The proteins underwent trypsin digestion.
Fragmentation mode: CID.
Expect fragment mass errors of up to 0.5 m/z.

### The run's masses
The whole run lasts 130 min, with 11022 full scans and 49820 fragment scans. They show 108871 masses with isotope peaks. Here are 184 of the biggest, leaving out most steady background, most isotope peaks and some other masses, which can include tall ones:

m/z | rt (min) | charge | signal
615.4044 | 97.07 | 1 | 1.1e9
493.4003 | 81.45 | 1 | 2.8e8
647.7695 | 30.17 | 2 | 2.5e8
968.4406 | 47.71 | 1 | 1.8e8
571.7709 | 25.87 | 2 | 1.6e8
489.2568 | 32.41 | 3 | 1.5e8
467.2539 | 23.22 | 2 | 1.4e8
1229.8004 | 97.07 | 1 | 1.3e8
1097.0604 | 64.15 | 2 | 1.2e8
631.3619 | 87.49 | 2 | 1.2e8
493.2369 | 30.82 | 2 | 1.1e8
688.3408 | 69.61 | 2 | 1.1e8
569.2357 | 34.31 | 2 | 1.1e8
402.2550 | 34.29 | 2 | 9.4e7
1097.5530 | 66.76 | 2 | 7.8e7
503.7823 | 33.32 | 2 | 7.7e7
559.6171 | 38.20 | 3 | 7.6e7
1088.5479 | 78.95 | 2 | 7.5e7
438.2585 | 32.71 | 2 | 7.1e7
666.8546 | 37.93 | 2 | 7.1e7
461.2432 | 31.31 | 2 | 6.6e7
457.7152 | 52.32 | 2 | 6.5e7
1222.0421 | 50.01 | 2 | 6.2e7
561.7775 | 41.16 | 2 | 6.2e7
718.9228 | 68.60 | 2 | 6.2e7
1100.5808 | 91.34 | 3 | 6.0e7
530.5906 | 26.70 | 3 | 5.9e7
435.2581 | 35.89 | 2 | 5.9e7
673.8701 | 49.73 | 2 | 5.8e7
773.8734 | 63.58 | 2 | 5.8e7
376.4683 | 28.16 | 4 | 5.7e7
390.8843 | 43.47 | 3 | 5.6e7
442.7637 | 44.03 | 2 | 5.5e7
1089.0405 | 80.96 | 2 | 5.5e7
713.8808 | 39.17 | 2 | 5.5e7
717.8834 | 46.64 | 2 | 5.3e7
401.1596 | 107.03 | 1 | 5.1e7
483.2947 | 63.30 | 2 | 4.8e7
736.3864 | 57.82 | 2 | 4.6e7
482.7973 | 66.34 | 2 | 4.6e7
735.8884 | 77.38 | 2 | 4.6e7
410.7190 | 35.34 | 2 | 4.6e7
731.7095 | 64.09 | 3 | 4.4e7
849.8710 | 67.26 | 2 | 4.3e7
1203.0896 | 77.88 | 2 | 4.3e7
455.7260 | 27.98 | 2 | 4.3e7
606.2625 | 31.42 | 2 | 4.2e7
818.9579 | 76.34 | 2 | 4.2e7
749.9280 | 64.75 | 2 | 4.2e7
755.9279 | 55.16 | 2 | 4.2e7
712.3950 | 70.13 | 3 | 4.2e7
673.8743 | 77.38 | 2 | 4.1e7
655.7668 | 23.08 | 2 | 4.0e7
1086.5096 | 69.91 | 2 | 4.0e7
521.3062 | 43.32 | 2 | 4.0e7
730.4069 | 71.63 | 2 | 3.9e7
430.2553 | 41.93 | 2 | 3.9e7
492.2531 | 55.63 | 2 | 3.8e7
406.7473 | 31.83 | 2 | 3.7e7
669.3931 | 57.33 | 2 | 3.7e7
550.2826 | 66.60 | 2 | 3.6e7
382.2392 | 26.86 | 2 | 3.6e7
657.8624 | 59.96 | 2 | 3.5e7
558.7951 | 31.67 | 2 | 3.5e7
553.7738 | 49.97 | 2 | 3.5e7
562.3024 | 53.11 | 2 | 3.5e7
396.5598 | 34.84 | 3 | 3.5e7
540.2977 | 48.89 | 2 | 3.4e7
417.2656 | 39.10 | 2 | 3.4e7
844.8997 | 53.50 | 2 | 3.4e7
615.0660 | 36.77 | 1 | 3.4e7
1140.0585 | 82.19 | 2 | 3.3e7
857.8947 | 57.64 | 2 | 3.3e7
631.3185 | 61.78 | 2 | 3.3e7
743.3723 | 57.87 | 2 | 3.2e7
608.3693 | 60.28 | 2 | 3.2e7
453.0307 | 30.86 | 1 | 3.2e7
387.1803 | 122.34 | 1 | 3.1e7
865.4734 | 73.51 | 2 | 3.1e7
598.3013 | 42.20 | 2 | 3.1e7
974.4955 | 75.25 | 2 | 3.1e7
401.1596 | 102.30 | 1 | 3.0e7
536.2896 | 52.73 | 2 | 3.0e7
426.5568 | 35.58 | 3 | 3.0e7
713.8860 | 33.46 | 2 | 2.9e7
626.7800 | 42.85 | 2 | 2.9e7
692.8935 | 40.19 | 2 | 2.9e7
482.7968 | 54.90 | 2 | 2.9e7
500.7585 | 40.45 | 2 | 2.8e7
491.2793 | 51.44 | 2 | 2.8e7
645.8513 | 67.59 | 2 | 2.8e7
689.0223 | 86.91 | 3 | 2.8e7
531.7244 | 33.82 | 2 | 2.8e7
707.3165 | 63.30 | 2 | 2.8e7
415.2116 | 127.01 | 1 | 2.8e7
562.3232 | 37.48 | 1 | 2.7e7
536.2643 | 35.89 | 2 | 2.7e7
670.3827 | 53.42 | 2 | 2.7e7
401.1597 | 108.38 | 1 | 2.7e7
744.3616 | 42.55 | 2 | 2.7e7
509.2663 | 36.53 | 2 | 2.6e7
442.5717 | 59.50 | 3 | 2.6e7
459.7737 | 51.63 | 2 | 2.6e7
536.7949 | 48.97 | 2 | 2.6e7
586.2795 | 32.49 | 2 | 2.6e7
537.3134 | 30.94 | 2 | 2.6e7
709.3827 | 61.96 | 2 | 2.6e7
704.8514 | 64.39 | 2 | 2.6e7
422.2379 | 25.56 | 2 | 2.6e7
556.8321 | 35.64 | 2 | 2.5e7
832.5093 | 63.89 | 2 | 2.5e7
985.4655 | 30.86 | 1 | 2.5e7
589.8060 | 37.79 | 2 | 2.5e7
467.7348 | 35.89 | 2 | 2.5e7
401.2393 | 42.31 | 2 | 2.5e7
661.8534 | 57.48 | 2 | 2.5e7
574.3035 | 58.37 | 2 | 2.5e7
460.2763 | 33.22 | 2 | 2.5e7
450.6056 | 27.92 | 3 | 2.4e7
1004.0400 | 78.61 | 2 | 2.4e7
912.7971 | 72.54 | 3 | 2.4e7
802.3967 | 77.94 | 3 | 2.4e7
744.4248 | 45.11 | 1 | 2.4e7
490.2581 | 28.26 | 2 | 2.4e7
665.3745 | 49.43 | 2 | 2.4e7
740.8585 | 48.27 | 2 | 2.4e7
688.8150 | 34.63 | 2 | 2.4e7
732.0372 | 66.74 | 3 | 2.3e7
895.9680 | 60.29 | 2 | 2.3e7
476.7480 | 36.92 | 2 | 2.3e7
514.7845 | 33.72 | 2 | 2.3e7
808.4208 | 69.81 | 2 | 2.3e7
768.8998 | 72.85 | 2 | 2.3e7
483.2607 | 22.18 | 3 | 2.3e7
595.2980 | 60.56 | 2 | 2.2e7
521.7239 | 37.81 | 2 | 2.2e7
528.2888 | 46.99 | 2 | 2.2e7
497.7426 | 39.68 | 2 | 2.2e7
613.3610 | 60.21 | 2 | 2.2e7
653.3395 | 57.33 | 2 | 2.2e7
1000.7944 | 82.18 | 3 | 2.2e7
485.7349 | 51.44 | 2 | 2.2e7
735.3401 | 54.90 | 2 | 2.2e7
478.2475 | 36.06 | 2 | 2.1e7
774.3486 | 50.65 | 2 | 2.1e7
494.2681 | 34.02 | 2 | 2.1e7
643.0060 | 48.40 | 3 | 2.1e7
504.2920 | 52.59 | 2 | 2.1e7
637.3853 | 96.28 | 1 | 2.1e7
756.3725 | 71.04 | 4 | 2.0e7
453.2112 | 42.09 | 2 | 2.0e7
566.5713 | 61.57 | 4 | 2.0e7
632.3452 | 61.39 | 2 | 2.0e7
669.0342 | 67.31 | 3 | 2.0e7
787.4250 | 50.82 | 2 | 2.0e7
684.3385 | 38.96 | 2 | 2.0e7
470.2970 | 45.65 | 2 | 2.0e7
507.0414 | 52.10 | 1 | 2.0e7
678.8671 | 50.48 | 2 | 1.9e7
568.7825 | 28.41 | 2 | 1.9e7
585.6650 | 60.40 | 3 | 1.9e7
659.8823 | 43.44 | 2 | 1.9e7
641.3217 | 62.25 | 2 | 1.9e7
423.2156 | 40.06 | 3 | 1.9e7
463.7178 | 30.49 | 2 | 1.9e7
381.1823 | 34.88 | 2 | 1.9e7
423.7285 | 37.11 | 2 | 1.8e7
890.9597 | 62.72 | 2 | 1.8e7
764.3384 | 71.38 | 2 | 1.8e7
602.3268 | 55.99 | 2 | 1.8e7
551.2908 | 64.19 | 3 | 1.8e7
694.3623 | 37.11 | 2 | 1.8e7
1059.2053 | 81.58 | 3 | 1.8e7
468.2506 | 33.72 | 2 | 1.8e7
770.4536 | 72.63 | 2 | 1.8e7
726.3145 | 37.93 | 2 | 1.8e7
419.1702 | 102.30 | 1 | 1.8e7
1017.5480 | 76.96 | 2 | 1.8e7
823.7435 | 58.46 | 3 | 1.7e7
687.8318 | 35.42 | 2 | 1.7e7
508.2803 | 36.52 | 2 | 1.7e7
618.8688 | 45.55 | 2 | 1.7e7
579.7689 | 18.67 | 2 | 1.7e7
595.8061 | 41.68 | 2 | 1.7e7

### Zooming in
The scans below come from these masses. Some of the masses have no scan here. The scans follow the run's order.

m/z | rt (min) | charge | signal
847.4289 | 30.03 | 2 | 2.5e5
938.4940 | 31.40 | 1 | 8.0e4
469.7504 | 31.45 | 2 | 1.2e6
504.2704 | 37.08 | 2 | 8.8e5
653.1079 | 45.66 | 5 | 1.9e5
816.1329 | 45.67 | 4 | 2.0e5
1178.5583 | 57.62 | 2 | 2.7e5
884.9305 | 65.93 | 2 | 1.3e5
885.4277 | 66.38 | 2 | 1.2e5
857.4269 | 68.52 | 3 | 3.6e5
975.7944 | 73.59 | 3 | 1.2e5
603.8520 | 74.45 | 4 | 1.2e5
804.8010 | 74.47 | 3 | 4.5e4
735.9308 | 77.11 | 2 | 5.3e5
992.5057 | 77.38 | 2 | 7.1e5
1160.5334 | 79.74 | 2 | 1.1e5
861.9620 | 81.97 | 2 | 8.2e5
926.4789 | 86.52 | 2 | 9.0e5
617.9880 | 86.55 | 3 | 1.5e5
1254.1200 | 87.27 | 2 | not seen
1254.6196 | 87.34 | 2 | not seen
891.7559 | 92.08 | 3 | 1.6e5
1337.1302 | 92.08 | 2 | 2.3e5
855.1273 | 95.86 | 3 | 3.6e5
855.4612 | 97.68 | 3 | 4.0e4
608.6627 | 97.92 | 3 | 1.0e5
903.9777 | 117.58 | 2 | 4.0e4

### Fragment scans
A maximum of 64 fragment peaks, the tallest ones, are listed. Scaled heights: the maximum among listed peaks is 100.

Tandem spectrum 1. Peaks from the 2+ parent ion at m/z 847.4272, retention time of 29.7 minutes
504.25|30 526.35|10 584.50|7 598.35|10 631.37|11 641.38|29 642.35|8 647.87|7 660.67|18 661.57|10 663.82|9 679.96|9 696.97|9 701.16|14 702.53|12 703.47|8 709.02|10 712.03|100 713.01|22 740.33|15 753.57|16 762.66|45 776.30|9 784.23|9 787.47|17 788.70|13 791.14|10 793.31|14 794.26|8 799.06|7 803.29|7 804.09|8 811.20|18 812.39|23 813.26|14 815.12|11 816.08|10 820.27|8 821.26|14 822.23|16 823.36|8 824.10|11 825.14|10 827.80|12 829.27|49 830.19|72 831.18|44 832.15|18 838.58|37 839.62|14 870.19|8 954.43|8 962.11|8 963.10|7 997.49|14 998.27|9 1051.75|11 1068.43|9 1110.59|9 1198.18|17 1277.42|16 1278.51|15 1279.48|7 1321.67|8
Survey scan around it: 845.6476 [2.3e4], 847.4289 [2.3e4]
Top hit: VATPEQAQEVHSELR
Certainty: high, 99%
Other contenders: -
Labelled peaks:
- 504.25: y4
- 641.38: y5
- 740.33: y6
- 997.49: y8
- 1068.43: y9
- 712.03: y12 2+
- 762.66: y13 2+
- 954.43: b9
- 598.35: a6
- 838.58: prec-H2O 2+
- 642.35: y5 isotope

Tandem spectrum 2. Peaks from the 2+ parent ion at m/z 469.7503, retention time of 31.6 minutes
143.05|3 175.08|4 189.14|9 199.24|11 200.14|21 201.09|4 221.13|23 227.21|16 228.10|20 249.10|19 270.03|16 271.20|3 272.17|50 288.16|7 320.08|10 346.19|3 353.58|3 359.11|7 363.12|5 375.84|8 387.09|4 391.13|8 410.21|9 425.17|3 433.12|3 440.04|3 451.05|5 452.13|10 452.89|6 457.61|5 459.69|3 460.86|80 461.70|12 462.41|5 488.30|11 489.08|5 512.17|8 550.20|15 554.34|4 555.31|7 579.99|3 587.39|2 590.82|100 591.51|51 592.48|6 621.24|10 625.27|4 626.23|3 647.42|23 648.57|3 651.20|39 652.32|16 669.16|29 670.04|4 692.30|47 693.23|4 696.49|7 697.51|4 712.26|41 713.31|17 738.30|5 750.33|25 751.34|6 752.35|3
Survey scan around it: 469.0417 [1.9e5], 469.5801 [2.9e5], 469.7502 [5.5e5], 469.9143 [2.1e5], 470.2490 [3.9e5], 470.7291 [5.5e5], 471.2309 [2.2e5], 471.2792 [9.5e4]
Top hit: STVYEALR
Certainty: high, 98%
Other contenders: -
Labelled peaks:
- 175.08: y1
- 359.11: y3
- 488.30: y4
- 750.33: y6
- 189.14: b2
- 451.05: b4
- 433.12: b4-H2O
- 270.03: b3-H2O or y2-H2O
- 651.20: y5 or b6
- 460.86: prec-H2O 2+
- 751.34: y6 isotope

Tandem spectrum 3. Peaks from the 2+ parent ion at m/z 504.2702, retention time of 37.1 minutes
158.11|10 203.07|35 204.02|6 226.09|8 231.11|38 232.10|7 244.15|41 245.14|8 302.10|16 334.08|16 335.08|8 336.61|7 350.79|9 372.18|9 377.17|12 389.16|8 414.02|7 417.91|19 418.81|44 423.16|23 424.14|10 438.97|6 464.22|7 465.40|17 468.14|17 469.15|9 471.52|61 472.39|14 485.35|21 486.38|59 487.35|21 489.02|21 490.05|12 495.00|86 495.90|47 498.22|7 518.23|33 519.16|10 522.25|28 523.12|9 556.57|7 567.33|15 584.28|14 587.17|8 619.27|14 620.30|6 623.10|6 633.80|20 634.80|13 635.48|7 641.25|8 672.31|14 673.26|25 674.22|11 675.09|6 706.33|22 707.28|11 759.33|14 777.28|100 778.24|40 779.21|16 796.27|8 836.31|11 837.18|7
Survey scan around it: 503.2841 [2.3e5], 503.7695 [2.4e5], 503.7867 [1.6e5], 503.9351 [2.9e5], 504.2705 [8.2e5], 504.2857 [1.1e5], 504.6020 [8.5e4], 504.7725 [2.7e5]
Top hit: MVASTPFVR
Certainty: high, 99%
Other contenders: -
Labelled peaks:
- 518.23: y4
- 619.27: y5
- 706.33: y6
- 777.28: y7
- 231.11: b2
- 302.10: b3
- 389.16: b4
- 587.17: b6
- 759.33: y7-H2O
- 203.07: a2
- 495.00: prec-H2O 2+
- 519.16: y4 isotope
- 620.30: y5 isotope
- 707.28: y6 isotope
- 778.24: y7 isotope

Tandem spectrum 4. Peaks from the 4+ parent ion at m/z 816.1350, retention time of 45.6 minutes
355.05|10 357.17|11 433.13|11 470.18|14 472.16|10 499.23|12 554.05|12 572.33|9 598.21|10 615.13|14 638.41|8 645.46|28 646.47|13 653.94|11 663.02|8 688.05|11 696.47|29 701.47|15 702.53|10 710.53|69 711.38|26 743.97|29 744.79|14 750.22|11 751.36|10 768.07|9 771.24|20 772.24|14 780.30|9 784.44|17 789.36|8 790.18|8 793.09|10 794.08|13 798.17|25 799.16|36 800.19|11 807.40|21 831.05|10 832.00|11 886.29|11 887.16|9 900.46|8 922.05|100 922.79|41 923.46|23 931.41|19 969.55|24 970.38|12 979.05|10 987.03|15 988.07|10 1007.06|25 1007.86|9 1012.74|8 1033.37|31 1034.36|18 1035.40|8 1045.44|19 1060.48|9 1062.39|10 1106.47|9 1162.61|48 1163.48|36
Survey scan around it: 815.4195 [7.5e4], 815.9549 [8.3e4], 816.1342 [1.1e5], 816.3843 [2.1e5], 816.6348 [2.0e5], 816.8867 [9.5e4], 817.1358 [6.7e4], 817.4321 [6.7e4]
Top hit: KPEDWDDKEYIPDPEDKKPEGYDDIPK
Certainty: high, 99%
Other contenders: -
Labelled peaks:
- 357.17: y3
- 472.16: y4
- 750.22: y6
- 807.40: y7
- 1033.37: y9
- 922.05: y16 2+
- 355.05: b3
- 470.18: b4
- 771.24: b6
- 886.29: b7
- 653.94: b10 2+
- 710.53: b11 2+
- 987.03: b16 2+
- 789.36: y7-H2O
- 1034.36: y9 isotope

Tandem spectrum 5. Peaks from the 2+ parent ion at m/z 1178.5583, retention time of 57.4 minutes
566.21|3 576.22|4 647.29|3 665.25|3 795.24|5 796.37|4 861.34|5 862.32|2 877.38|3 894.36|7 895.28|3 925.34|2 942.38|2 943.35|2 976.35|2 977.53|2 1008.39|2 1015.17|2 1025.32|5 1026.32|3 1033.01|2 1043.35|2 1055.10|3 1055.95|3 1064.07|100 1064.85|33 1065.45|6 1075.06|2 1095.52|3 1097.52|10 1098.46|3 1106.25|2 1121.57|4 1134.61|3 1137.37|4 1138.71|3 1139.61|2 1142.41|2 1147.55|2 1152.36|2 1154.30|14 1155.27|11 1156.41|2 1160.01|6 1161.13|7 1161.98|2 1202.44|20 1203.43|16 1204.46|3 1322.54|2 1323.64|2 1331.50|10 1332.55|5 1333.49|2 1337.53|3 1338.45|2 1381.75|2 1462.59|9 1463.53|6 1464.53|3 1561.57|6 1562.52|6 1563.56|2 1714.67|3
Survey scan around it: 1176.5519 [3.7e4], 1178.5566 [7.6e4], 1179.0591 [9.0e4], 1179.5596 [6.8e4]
Top hit: NDPPSGNIVMEPEDTLAGGSISR
Certainty: high, 99%
Other contenders: -
Labelled peaks:
- 576.22: y6
- 647.29: y7
- 861.34: y9
- 976.35: y10
- 1202.44: y12
- 1331.50: y13
- 1462.59: y14
- 1561.57: y15
- 1064.07: y21 2+
- 1121.57: y22 2+
- 795.24: b8
- 894.36: b9
- 1025.32: b10
- 1154.30: b11
- 665.25: b7-NH3
- 877.38: b9-NH3
- 1008.39: b10-NH3
- 1137.37: b11-NH3
- 862.32: y9 isotope
- 895.28: b9 isotope
- 1026.32: b10 isotope
- 1155.27: b11 isotope
- 1203.43: y12 isotope
- 1332.55: y13 isotope
- 1463.53: y14 isotope
- 1562.52: y15 isotope

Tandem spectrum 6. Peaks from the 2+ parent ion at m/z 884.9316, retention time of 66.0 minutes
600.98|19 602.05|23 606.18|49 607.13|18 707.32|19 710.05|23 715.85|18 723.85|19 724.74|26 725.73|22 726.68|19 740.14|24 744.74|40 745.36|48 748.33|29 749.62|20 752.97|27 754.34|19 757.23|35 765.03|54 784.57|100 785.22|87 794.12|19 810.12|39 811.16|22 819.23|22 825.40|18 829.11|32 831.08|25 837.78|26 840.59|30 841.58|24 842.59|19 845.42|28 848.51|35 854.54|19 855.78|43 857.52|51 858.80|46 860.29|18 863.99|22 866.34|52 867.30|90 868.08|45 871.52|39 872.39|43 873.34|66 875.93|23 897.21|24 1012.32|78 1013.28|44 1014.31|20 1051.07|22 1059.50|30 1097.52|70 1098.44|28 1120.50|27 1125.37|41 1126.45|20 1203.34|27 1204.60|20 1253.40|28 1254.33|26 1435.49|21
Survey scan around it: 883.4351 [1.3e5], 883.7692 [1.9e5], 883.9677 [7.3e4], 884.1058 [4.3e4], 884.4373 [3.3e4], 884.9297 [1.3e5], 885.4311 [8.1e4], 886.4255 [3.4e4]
Top hit: LSSEVQIDSGFSALC[+57.0215]R
Certainty: high, 99%
Other contenders: -
Labelled peaks:
- 606.18: y5
- 810.12: y7
- 897.21: y8
- 1012.32: y9
- 1125.37: y10
- 1253.40: y11
- 785.22: y14 2+
- 757.23: b7
- 872.39: b8
- 875.93: prec-H2O 2+
- 607.13: y5 isotope
- 811.16: y7 isotope
- 1013.28: y9 isotope
- 1126.45: y10 isotope
- 1254.33: y11 isotope

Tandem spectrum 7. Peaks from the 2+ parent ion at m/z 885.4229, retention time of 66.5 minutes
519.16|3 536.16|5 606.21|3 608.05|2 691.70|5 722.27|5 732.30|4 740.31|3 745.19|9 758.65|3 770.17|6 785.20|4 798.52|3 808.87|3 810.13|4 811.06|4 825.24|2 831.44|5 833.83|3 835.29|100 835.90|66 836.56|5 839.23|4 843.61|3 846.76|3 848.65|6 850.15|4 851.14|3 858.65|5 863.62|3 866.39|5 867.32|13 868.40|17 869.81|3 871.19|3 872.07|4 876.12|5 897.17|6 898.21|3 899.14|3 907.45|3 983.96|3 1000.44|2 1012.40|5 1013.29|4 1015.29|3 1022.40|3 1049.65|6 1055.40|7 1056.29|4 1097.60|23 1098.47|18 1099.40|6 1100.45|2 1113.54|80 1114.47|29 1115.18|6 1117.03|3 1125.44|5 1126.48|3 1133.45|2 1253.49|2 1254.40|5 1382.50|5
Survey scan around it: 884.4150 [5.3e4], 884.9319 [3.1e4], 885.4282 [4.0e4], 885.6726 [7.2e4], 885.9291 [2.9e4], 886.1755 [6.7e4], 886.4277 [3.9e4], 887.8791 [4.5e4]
Against scan 6, the neutral mass is about 0.98 Da heavier. The peaks in common include that scan's y5, y9 and y10.
Top hit: LSSEVQ[+0.9840]IDSGFSALC[+57.0215]R
Certainty: medium, 75%
Other contenders: anything else (very low, 25%)
Labelled peaks:
- 519.16: y4
- 606.21: y5
- 1012.40: y9
- 1125.44: y10
- 740.31: b7-H2O
- 1000.44: b10-NH3
- 1126.48: y10 isotope

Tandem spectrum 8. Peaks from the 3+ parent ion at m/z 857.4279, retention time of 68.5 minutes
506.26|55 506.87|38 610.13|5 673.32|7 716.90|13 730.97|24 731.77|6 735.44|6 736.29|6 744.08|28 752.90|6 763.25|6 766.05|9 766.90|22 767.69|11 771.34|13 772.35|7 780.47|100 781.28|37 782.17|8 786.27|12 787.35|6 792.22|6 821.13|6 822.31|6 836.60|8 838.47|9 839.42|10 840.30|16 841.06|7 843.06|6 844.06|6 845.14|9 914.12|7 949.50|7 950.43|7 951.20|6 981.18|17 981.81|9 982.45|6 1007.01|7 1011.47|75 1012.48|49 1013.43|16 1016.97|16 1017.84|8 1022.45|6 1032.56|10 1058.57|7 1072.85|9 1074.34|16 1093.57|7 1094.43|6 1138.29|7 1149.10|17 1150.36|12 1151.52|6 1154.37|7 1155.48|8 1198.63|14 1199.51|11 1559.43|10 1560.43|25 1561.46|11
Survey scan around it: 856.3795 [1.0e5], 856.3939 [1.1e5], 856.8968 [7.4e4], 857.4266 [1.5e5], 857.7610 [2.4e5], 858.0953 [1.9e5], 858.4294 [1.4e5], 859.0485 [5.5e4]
Top hit: DFYIAGESYGGHYVPQLSQAIVR
Certainty: high, 99%
Other contenders: -
Labelled peaks:
- 673.32: y6
- 786.27: y7
- 1011.47: y9
- 506.26: y9 2+
- 981.18: y18 2+
- 1016.97: y19 2+
- 1072.85: y20 2+
- 1154.37: y21 2+
- 610.13: b5
- 730.97: b13 2+
- 1559.43: b14
- 780.47: b14 2+
- 949.50: b17 2+
- 1149.10: b21 2+
- 1198.63: b22 2+
- 1093.57: y10-NH3
- 771.34: b14-H2O 2+
- 787.35: y7 isotope
- 1012.48: y9 isotope
- 1094.43: y10-NH3 isotope

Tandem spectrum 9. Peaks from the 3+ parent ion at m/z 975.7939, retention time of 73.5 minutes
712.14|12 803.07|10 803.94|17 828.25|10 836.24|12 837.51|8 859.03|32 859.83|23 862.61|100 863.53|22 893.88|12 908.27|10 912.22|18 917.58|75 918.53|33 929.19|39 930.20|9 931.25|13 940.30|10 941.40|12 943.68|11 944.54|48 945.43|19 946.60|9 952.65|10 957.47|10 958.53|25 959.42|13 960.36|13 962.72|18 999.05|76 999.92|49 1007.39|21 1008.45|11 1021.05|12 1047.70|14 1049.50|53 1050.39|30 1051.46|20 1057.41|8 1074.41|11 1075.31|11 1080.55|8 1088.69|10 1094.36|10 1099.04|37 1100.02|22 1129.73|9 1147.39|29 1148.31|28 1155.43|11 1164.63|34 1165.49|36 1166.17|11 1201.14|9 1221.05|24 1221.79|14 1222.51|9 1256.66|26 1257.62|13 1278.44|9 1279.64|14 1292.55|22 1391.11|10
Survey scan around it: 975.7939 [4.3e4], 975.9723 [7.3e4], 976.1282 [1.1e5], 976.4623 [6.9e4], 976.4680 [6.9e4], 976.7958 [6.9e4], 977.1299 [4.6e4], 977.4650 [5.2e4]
Top hit: DNLAALMVTYPSTHGVYEEGIDEIC[+57.0215]K
Certainty: fairly high, 90%
Other contenders: -
Labelled peaks:
- 999.05: y17 2+
- 1049.50: y18 2+
- 1099.04: y19 2+
- 1164.63: y20 2+
- 1221.05: y21 2+
- 1256.66: y22 2+
- 836.24: b16 2+
- 917.58: y16 2+ or b17 2+

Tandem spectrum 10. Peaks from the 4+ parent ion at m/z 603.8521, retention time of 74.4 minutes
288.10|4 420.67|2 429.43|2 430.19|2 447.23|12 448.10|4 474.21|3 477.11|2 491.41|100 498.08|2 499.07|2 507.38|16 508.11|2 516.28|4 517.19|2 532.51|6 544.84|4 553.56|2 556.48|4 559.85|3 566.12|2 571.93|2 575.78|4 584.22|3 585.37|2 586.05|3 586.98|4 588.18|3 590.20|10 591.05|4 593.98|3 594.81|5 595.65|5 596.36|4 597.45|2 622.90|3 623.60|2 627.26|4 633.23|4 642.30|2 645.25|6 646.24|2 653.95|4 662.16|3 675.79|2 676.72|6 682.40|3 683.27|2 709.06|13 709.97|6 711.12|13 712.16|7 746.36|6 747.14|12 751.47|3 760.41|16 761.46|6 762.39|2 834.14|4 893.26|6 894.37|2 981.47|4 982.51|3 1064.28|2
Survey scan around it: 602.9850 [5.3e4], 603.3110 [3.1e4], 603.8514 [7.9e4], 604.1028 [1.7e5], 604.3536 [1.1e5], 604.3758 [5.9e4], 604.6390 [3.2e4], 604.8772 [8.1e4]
Top hit: KVKPDVLLGLSGVGGVFTEEVLR
Certainty: high, 99%
Other contenders: -
Labelled peaks:
- 288.10: y2
- 516.28: y4
- 645.25: y5
- 746.36: y6
- 575.78: b11 2+
- 682.40: b14 2+
- 711.12: b15 2+
- 507.38: b16 3+
- 590.20: b18 3+
- 709.06: b21 3+
- 747.14: b22 3+
- 447.23: b8 2+ or y7 2+
- 760.41: b16 2+ or y15 2+
- 646.24: y5 isotope

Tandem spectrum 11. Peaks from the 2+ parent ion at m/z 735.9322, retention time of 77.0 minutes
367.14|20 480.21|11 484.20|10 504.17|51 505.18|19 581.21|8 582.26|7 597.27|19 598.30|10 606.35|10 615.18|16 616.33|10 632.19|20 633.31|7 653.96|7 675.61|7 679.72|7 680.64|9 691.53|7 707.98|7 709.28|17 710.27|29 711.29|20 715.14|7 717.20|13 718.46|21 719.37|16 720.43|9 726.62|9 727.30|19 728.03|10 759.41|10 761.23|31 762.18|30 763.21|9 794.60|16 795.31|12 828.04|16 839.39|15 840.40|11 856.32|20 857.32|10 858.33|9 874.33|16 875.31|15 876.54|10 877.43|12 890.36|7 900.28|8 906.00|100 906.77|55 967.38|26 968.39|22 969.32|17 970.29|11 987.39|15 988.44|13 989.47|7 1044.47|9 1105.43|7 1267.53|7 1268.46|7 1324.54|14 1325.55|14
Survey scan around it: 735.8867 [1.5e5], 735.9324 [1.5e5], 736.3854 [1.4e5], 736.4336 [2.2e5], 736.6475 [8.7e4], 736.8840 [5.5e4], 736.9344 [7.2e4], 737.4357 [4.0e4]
Top hit: LGELALLEQPFIK
Certainty: high, 99%
Other contenders: -
Labelled peaks:
- 504.17: y4
- 632.19: y5
- 761.23: y6
- 874.33: y7
- 987.39: y8
- 679.72: y12 2+
- 484.20: b5
- 597.27: b6
- 710.27: b7
- 839.39: b8
- 967.38: b9
- 1324.54: b12
- 615.18: y5-NH3
- 856.32: y7-H2O
- 505.18: y4 isotope
- 598.30: b6 isotope
- 633.31: y5 isotope
- 1325.55: b12 isotope

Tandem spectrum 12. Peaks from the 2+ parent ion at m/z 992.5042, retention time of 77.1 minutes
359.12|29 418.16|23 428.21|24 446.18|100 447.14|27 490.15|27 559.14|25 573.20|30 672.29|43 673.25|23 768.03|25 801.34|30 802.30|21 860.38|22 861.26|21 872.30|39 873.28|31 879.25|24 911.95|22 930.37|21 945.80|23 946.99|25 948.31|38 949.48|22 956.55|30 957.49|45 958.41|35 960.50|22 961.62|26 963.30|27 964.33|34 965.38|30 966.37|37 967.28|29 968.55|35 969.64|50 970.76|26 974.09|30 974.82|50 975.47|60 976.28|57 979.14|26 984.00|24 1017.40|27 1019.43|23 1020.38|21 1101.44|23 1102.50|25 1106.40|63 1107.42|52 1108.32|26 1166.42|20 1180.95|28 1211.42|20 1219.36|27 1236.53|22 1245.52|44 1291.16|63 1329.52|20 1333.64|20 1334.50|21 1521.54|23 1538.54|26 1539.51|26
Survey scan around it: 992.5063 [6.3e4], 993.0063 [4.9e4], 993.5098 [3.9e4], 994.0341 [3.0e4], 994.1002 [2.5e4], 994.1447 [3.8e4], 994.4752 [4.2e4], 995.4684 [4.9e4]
Top hit: LGTESYNLSFAELLSPSR
Certainty: high, 99%
Other contenders: -
Labelled peaks:
- 359.12: y3
- 446.18: y4
- 559.14: y5
- 672.29: y6
- 801.34: y7
- 872.30: y8
- 1019.43: y9
- 1106.40: y10
- 1333.64: y12
- 1538.54: b14
- 860.38: b8-H2O
- 948.31: b9-NH3
- 1166.42: b11-NH3
- 447.14: y4 isotope
- 673.25: y6 isotope
- 949.48: b9-NH3 isotope
- 1107.42: y10 isotope
- 1334.50: y12 isotope
- 1539.51: b14 isotope

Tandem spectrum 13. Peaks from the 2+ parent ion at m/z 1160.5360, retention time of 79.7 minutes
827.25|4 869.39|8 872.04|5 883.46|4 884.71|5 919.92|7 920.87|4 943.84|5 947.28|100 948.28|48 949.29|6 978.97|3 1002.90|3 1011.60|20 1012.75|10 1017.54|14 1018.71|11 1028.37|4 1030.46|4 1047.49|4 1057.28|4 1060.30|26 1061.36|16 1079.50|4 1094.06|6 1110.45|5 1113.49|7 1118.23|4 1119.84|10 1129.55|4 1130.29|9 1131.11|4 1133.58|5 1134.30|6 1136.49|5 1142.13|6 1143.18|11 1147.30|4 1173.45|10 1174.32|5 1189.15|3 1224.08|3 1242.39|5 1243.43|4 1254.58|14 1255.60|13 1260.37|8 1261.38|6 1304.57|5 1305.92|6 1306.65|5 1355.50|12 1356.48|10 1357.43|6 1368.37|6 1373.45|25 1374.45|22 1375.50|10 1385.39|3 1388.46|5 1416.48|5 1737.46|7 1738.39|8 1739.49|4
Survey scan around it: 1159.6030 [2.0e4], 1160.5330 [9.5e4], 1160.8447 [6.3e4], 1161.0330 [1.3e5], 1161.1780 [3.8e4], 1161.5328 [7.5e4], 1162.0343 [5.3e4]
Top hit: LWASSDDEGWLLPSDAESWR
Certainty: low, 60%
Other contenders: anything else (low, 40%)
Labelled peaks:
- 947.28: y8
- 1060.30: y9
- 1173.45: y10
- 1416.48: y12
- 1147.30: b10
- 1260.37: b11
- 1373.45: b12
- 1130.29: b10-NH3
- 1242.39: b11-H2O
- 1355.50: b12-H2O
- 948.28: y8 isotope
- 1061.36: y9 isotope
- 1131.11: b10-NH3 isotope
- 1174.32: y10 isotope
- 1243.43: b11-H2O isotope
- 1261.38: b11 isotope
- 1356.48: b12-H2O isotope
- 1374.45: b12 isotope

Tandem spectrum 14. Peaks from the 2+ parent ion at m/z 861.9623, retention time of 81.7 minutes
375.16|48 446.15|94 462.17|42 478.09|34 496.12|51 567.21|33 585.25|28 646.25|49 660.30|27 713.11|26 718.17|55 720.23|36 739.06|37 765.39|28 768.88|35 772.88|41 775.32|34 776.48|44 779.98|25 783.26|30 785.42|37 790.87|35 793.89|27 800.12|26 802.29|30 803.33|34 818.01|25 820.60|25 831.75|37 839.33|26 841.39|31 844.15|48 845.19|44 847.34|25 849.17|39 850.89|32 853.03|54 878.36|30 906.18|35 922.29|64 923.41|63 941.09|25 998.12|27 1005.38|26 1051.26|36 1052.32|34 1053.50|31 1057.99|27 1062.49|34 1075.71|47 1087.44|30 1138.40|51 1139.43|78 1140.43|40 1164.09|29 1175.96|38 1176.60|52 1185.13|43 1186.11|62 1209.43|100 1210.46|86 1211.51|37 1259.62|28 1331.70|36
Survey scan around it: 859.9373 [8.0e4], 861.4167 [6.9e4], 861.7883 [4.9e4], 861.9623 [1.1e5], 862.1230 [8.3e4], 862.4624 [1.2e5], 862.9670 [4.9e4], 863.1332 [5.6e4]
Top hit: SVLTIASEFDTLALDK
Certainty: high, 99%
Other contenders: -
Labelled peaks:
- 375.16: y3
- 446.15: y4
- 660.30: y6
- 775.32: y7
- 922.29: y8
- 1051.26: y9
- 1138.40: y10
- 1209.43: y11
- 768.88: y14 2+
- 585.25: b6
- 567.21: b6-H2O
- 783.26: b8-H2O
- 1259.62: b12-H2O
- 853.03: prec-H2O 2+
- 1210.46: y11 isotope

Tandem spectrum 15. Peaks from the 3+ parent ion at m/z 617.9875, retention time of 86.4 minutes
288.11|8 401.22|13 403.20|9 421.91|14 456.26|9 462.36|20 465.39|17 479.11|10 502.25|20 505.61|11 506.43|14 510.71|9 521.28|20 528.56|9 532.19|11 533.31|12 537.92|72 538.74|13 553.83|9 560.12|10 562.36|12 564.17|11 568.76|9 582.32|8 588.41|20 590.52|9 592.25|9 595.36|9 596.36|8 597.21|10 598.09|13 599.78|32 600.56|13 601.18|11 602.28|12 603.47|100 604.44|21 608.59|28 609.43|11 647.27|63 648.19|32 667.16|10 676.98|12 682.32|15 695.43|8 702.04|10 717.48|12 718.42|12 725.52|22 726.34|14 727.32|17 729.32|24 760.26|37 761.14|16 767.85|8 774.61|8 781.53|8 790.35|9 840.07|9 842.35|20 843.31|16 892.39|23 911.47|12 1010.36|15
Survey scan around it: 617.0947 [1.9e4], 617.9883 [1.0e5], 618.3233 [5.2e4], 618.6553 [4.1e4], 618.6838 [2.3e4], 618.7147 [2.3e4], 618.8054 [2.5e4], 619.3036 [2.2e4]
Top hit: TQSWLLISYLDEDLR
Certainty: high, 99%
Other contenders: -
Labelled peaks:
- 288.11: y2
- 403.20: y3
- 532.19: y4
- 647.27: y5
- 760.26: y6
- 462.36: y7 2+
- 1010.36: y8
- 505.61: y8 2+
- 562.36: y9 2+
- 729.32: b6
- 842.35: b7
- 421.91: b7 2+
- 465.39: b8 2+
- 603.47: b10 2+
- 725.52: b12 2+
- 537.92: b9-H2O 2+
- 648.19: y5 isotope
- 761.14: y6 isotope

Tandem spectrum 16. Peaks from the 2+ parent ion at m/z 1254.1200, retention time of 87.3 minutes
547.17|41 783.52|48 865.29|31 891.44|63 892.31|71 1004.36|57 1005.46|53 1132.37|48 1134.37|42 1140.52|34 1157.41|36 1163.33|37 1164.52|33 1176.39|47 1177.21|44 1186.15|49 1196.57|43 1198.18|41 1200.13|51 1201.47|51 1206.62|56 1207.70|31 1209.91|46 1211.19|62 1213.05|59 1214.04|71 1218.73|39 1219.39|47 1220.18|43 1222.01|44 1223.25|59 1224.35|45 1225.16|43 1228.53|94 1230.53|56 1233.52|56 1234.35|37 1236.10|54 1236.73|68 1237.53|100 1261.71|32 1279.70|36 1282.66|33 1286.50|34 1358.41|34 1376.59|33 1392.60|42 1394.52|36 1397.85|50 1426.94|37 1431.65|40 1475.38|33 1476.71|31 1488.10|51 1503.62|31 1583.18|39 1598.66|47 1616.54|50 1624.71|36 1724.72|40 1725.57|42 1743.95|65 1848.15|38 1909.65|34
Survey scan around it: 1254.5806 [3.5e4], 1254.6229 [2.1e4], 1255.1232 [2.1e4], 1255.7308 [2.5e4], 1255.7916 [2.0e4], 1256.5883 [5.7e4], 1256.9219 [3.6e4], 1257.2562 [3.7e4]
Top hit: EIDQLLATDDNFQLGTWLESAK
Certainty: fairly high, 90%
Other contenders: -
Labelled peaks:
- 547.17: y5
- 891.44: y8
- 1004.36: y9
- 1132.37: y10
- 1279.70: y11
- 1724.72: y15
- 783.52: b7
- 1228.53: b11
- 1503.62: b13
- 1616.54: b14
- 1725.57: y15 isotope

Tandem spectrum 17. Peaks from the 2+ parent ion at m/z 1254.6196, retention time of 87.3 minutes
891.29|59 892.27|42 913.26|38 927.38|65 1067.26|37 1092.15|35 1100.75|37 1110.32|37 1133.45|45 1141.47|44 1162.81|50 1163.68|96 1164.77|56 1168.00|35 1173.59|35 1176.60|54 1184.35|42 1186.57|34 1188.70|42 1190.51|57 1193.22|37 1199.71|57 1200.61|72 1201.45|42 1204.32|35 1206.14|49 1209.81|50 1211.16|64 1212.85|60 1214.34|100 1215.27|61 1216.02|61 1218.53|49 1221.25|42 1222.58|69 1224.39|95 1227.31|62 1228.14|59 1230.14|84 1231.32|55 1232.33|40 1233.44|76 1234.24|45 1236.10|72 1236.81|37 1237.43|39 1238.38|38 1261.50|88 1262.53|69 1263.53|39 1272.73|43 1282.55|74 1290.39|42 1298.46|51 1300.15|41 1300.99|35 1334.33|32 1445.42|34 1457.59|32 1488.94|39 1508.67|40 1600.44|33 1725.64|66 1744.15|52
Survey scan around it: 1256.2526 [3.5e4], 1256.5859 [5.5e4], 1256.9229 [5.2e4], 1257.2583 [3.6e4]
Top hit: EIDQLLATDDNFQLGTWLESAK picked at isotope +1
Certainty: very low, 25%
Other contenders: HGDSWIEELPAVLWANQTTPSR picked at isotope +1 (very low, 5%); anything else (medium, 70%)
The evidence is split between these peptides.
Labelled peaks (first sequence):
- 891.29: y8
- 1508.67: y13
- 892.27: y8 isotope

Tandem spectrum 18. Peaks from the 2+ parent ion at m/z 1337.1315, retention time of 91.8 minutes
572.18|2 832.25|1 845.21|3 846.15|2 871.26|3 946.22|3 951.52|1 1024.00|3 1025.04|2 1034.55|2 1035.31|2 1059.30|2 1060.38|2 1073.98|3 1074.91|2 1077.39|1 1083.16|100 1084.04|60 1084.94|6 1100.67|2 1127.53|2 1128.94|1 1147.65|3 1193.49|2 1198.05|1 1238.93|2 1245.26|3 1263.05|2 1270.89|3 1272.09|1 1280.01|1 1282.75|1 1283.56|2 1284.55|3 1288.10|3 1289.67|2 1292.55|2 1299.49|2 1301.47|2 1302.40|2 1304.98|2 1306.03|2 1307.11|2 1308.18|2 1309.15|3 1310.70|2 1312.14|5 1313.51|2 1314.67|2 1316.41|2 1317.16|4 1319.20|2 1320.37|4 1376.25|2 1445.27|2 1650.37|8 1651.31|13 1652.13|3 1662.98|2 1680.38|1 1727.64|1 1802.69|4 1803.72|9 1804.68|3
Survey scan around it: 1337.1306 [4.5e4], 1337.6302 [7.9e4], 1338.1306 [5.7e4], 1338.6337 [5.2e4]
Top hit: DYTEPPPAPLFEAGELTSWSFYR
Certainty: high, 99%
Other contenders: -
Labelled peaks:
- 845.21: y6
- 946.22: y7
- 1059.30: y8
- 1245.26: y10
- 1802.69: y15
- 1083.16: y19 2+
- 1147.65: y20 2+
- 871.26: b8
- 1299.49: y11-NH3
- 1073.98: y19-H2O 2+
- 846.15: y6 isotope
- 1060.38: y8 isotope

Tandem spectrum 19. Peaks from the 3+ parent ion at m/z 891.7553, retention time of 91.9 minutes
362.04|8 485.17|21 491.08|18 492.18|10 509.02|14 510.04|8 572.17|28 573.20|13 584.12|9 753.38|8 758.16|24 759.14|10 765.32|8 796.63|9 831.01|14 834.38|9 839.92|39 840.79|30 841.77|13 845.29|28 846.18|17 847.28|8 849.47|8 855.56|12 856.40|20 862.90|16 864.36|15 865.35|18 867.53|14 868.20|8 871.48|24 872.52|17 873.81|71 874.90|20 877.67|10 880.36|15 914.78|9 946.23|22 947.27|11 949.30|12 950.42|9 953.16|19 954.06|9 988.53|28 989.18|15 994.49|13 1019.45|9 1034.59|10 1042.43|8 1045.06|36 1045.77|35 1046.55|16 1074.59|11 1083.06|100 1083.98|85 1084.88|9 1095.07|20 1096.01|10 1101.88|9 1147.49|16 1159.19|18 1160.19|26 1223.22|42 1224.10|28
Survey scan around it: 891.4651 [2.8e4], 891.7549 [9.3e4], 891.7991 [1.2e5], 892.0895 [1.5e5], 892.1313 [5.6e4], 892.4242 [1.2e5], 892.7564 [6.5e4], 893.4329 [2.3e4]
Same neutral mass as scan 18, at another charge and at about the same time. Shared peaks include that scan's b8, y6, y7, y19 2+ and y20 2+.
Top hit: DYTEPPPAPLFEAGELTSWSFYR
Certainty: fairly high, 90%
Other contenders: -
Labelled peaks:
- 485.17: y3
- 572.17: y4
- 758.16: y5
- 845.29: y6
- 946.23: y7
- 796.63: y13 2+
- 1034.59: y18 2+
- 1083.06: y19 2+
- 1147.49: y20 2+
- 509.02: b4
- 871.48: b8
- 864.36: b16 2+
- 914.78: b17 2+
- 1095.07: b20 2+
- 362.04: b3-H2O
- 491.08: b4-H2O
- 1042.43: y8-NH3 or b19-H2O 2+
- 573.20: y4 isotope
- 759.14: y5 isotope
- 846.18: y6 isotope
- 947.27: y7 isotope

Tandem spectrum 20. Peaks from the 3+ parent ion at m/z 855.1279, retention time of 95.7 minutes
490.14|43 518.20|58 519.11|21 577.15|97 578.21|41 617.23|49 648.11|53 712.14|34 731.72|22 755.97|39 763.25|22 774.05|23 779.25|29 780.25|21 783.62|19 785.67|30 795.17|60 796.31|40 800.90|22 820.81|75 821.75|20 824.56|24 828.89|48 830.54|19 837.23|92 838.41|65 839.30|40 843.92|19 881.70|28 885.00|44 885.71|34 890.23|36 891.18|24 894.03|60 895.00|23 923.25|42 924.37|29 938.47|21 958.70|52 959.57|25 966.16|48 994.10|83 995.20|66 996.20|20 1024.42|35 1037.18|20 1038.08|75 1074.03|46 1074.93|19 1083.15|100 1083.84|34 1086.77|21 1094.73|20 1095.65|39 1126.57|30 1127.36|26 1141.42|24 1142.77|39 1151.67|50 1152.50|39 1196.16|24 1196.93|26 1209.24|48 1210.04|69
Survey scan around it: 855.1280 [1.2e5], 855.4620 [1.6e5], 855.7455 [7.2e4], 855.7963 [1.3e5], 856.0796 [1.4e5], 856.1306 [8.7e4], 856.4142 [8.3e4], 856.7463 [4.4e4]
Top hit: LKLELAQLAELEAFAQFASDLDK
Certainty: high, 99%
Other contenders: -
Labelled peaks:
- 490.14: y4
- 577.15: y5
- 648.11: y6
- 795.17: y7
- 923.25: y8
- 1141.42: y10
- 820.81: b15 2+
- 885.00: b16 2+
- 958.70: b17 2+
- 994.10: b18 2+
- 1151.67: b21 2+
- 1209.24: b22 2+
- 779.25: b7-NH3
- 578.21: y5 isotope
- 924.37: y8 isotope

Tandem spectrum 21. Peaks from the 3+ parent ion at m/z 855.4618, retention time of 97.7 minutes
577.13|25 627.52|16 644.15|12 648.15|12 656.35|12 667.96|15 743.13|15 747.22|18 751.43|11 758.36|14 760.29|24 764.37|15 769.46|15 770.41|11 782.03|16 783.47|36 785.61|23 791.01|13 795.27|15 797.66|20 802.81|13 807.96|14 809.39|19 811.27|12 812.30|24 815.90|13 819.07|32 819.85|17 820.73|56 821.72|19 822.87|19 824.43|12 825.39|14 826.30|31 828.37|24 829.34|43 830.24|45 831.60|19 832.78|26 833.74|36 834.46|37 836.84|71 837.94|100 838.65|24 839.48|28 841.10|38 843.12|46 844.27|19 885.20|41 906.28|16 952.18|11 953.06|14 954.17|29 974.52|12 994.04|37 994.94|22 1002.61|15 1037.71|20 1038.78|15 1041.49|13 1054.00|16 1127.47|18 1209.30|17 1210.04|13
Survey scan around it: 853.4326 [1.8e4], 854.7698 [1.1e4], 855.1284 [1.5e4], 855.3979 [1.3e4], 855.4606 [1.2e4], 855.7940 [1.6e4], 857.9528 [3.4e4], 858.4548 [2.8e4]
Top hit: LKLELAQLAELEAFAQFASDLDK picked at isotope +1
Certainty: low, 60%
Other contenders: anything else (low, 40%)
Labelled peaks:
- 577.13: y5
- 648.15: y6
- 795.27: y7
- 785.61: b14 2+
- 820.73: b15 2+
- 885.20: b16 2+
- 994.04: b18 2+
- 1037.71: b19 2+
- 1209.30: b22 2+

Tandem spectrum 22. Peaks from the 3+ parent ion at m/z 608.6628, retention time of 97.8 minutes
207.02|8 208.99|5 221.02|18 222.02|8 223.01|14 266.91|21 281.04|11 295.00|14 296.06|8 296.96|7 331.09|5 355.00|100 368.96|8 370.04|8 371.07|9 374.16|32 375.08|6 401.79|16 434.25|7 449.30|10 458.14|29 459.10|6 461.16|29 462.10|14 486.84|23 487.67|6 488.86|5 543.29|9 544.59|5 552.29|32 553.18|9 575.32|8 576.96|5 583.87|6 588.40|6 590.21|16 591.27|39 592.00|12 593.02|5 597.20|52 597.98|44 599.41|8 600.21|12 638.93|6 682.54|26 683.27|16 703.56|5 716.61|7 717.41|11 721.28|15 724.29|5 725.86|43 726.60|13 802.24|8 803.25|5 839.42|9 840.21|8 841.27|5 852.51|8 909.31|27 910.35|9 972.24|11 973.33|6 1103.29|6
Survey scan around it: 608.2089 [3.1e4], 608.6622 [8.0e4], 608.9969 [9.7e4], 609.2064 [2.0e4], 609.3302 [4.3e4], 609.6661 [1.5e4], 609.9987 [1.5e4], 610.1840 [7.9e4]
Top hit: QFTPTQVLGMLFSNLK
Certainty: high, 99%
Other contenders: -
Labelled peaks:
- 374.16: y3
- 461.16: y4
- 721.28: y6
- 852.51: y7
- 909.31: y8
- 724.29: y13 2+
- 575.32: b5
- 802.24: b7
- 401.79: b7 2+
- 458.14: b8 2+
- 972.24: b9
- 486.84: b9 2+
- 552.29: b10 2+
- 682.54: b12 2+
- 725.86: b13 2+
- 590.21: y5-H2O
- 591.27: y5-NH3
- 449.30: b8-H2O 2+
- 543.29: b10-H2O 2+
- 839.42: b15 2+ or y15-H2O 2+
- 375.08: y3 isotope
- 803.25: b7 isotope
- 910.35: y8 isotope
- 973.33: b9 isotope

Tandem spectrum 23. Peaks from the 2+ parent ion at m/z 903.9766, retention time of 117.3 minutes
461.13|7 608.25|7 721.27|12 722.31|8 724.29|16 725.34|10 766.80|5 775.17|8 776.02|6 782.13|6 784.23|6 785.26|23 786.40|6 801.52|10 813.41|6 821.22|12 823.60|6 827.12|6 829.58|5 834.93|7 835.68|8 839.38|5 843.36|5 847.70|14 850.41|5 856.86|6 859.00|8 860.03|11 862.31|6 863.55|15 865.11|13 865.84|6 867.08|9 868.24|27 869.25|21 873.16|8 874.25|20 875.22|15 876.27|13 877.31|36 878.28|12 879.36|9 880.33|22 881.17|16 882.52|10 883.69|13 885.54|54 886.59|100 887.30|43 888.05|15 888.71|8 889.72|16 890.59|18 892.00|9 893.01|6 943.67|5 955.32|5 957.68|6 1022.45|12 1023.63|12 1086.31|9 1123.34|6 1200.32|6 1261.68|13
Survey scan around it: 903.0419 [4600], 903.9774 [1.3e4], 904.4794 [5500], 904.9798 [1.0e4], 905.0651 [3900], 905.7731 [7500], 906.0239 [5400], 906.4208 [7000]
Relative to scan 22, this peptide measures about 17.03 Da lighter. Recurring here: scan 22's y4, y6 and y13 2+. Moved by the same mass: scan 22's b7 to 785.26, b9 to 955.32.
Top hit: [-17.0265]-QFTPTQVLGMLFSNLK
Certainty: fairly high, 90%
Other contenders: -
Labelled peaks:
- 461.13: y4
- 608.25: y5
- 721.27: y6
- 1022.45: y9
- 724.29: y13 2+
- 785.26: b7
- 955.32: b9
- 1086.31: b10
- 880.33: b8-H2O
- 786.40: b7 isotope
- 881.17: b8-H2O isotope

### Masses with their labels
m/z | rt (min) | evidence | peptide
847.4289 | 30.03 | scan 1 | VATPEQAQEVHSELR
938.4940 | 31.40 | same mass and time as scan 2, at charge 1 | STVYEALR
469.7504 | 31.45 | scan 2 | STVYEALR
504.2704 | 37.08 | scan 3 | MVASTPFVR
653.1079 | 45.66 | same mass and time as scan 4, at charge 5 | KPEDWDDKEYIPDPEDKKPEGYDDIPK
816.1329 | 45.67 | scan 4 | KPEDWDDKEYIPDPEDKKPEGYDDIPK
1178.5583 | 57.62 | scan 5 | NDPPSGNIVMEPEDTLAGGSISR
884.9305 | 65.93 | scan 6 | LSSEVQIDSGFSALC[+57.0215]R
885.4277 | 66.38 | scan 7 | LSSEVQ[+0.9840]IDSGFSALC[+57.0215]R (uncertain)
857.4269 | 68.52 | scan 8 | DFYIAGESYGGHYVPQLSQAIVR
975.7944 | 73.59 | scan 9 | DNLAALMVTYPSTHGVYEEGIDEIC[+57.0215]K
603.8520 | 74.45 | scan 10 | KVKPDVLLGLSGVGGVFTEEVLR
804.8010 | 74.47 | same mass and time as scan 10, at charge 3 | KVKPDVLLGLSGVGGVFTEEVLR
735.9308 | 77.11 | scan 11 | LGELALLEQPFIK
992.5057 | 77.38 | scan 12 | LGTESYNLSFAELLSPSR
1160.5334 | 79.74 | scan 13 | LWASSDDEGWLLPSDAESWR (uncertain)
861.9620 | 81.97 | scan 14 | SVLTIASEFDTLALDK
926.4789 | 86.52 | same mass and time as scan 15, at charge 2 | TQSWLLISYLDEDLR
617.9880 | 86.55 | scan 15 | TQSWLLISYLDEDLR
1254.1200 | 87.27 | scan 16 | EIDQLLATDDNFQLGTWLESAK
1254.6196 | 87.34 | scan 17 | EIDQLLATDDNFQLGTWLESAK picked at isotope +1 (only a guess)
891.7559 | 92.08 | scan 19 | DYTEPPPAPLFEAGELTSWSFYR
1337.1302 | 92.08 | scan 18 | DYTEPPPAPLFEAGELTSWSFYR
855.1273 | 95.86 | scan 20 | LKLELAQLAELEAFAQFASDLDK
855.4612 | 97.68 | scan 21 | LKLELAQLAELEAFAQFASDLDK picked at isotope +1 (uncertain)
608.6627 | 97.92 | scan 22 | QFTPTQVLGMLFSNLK
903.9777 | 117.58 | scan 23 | [-17.0265]-QFTPTQVLGMLFSNLK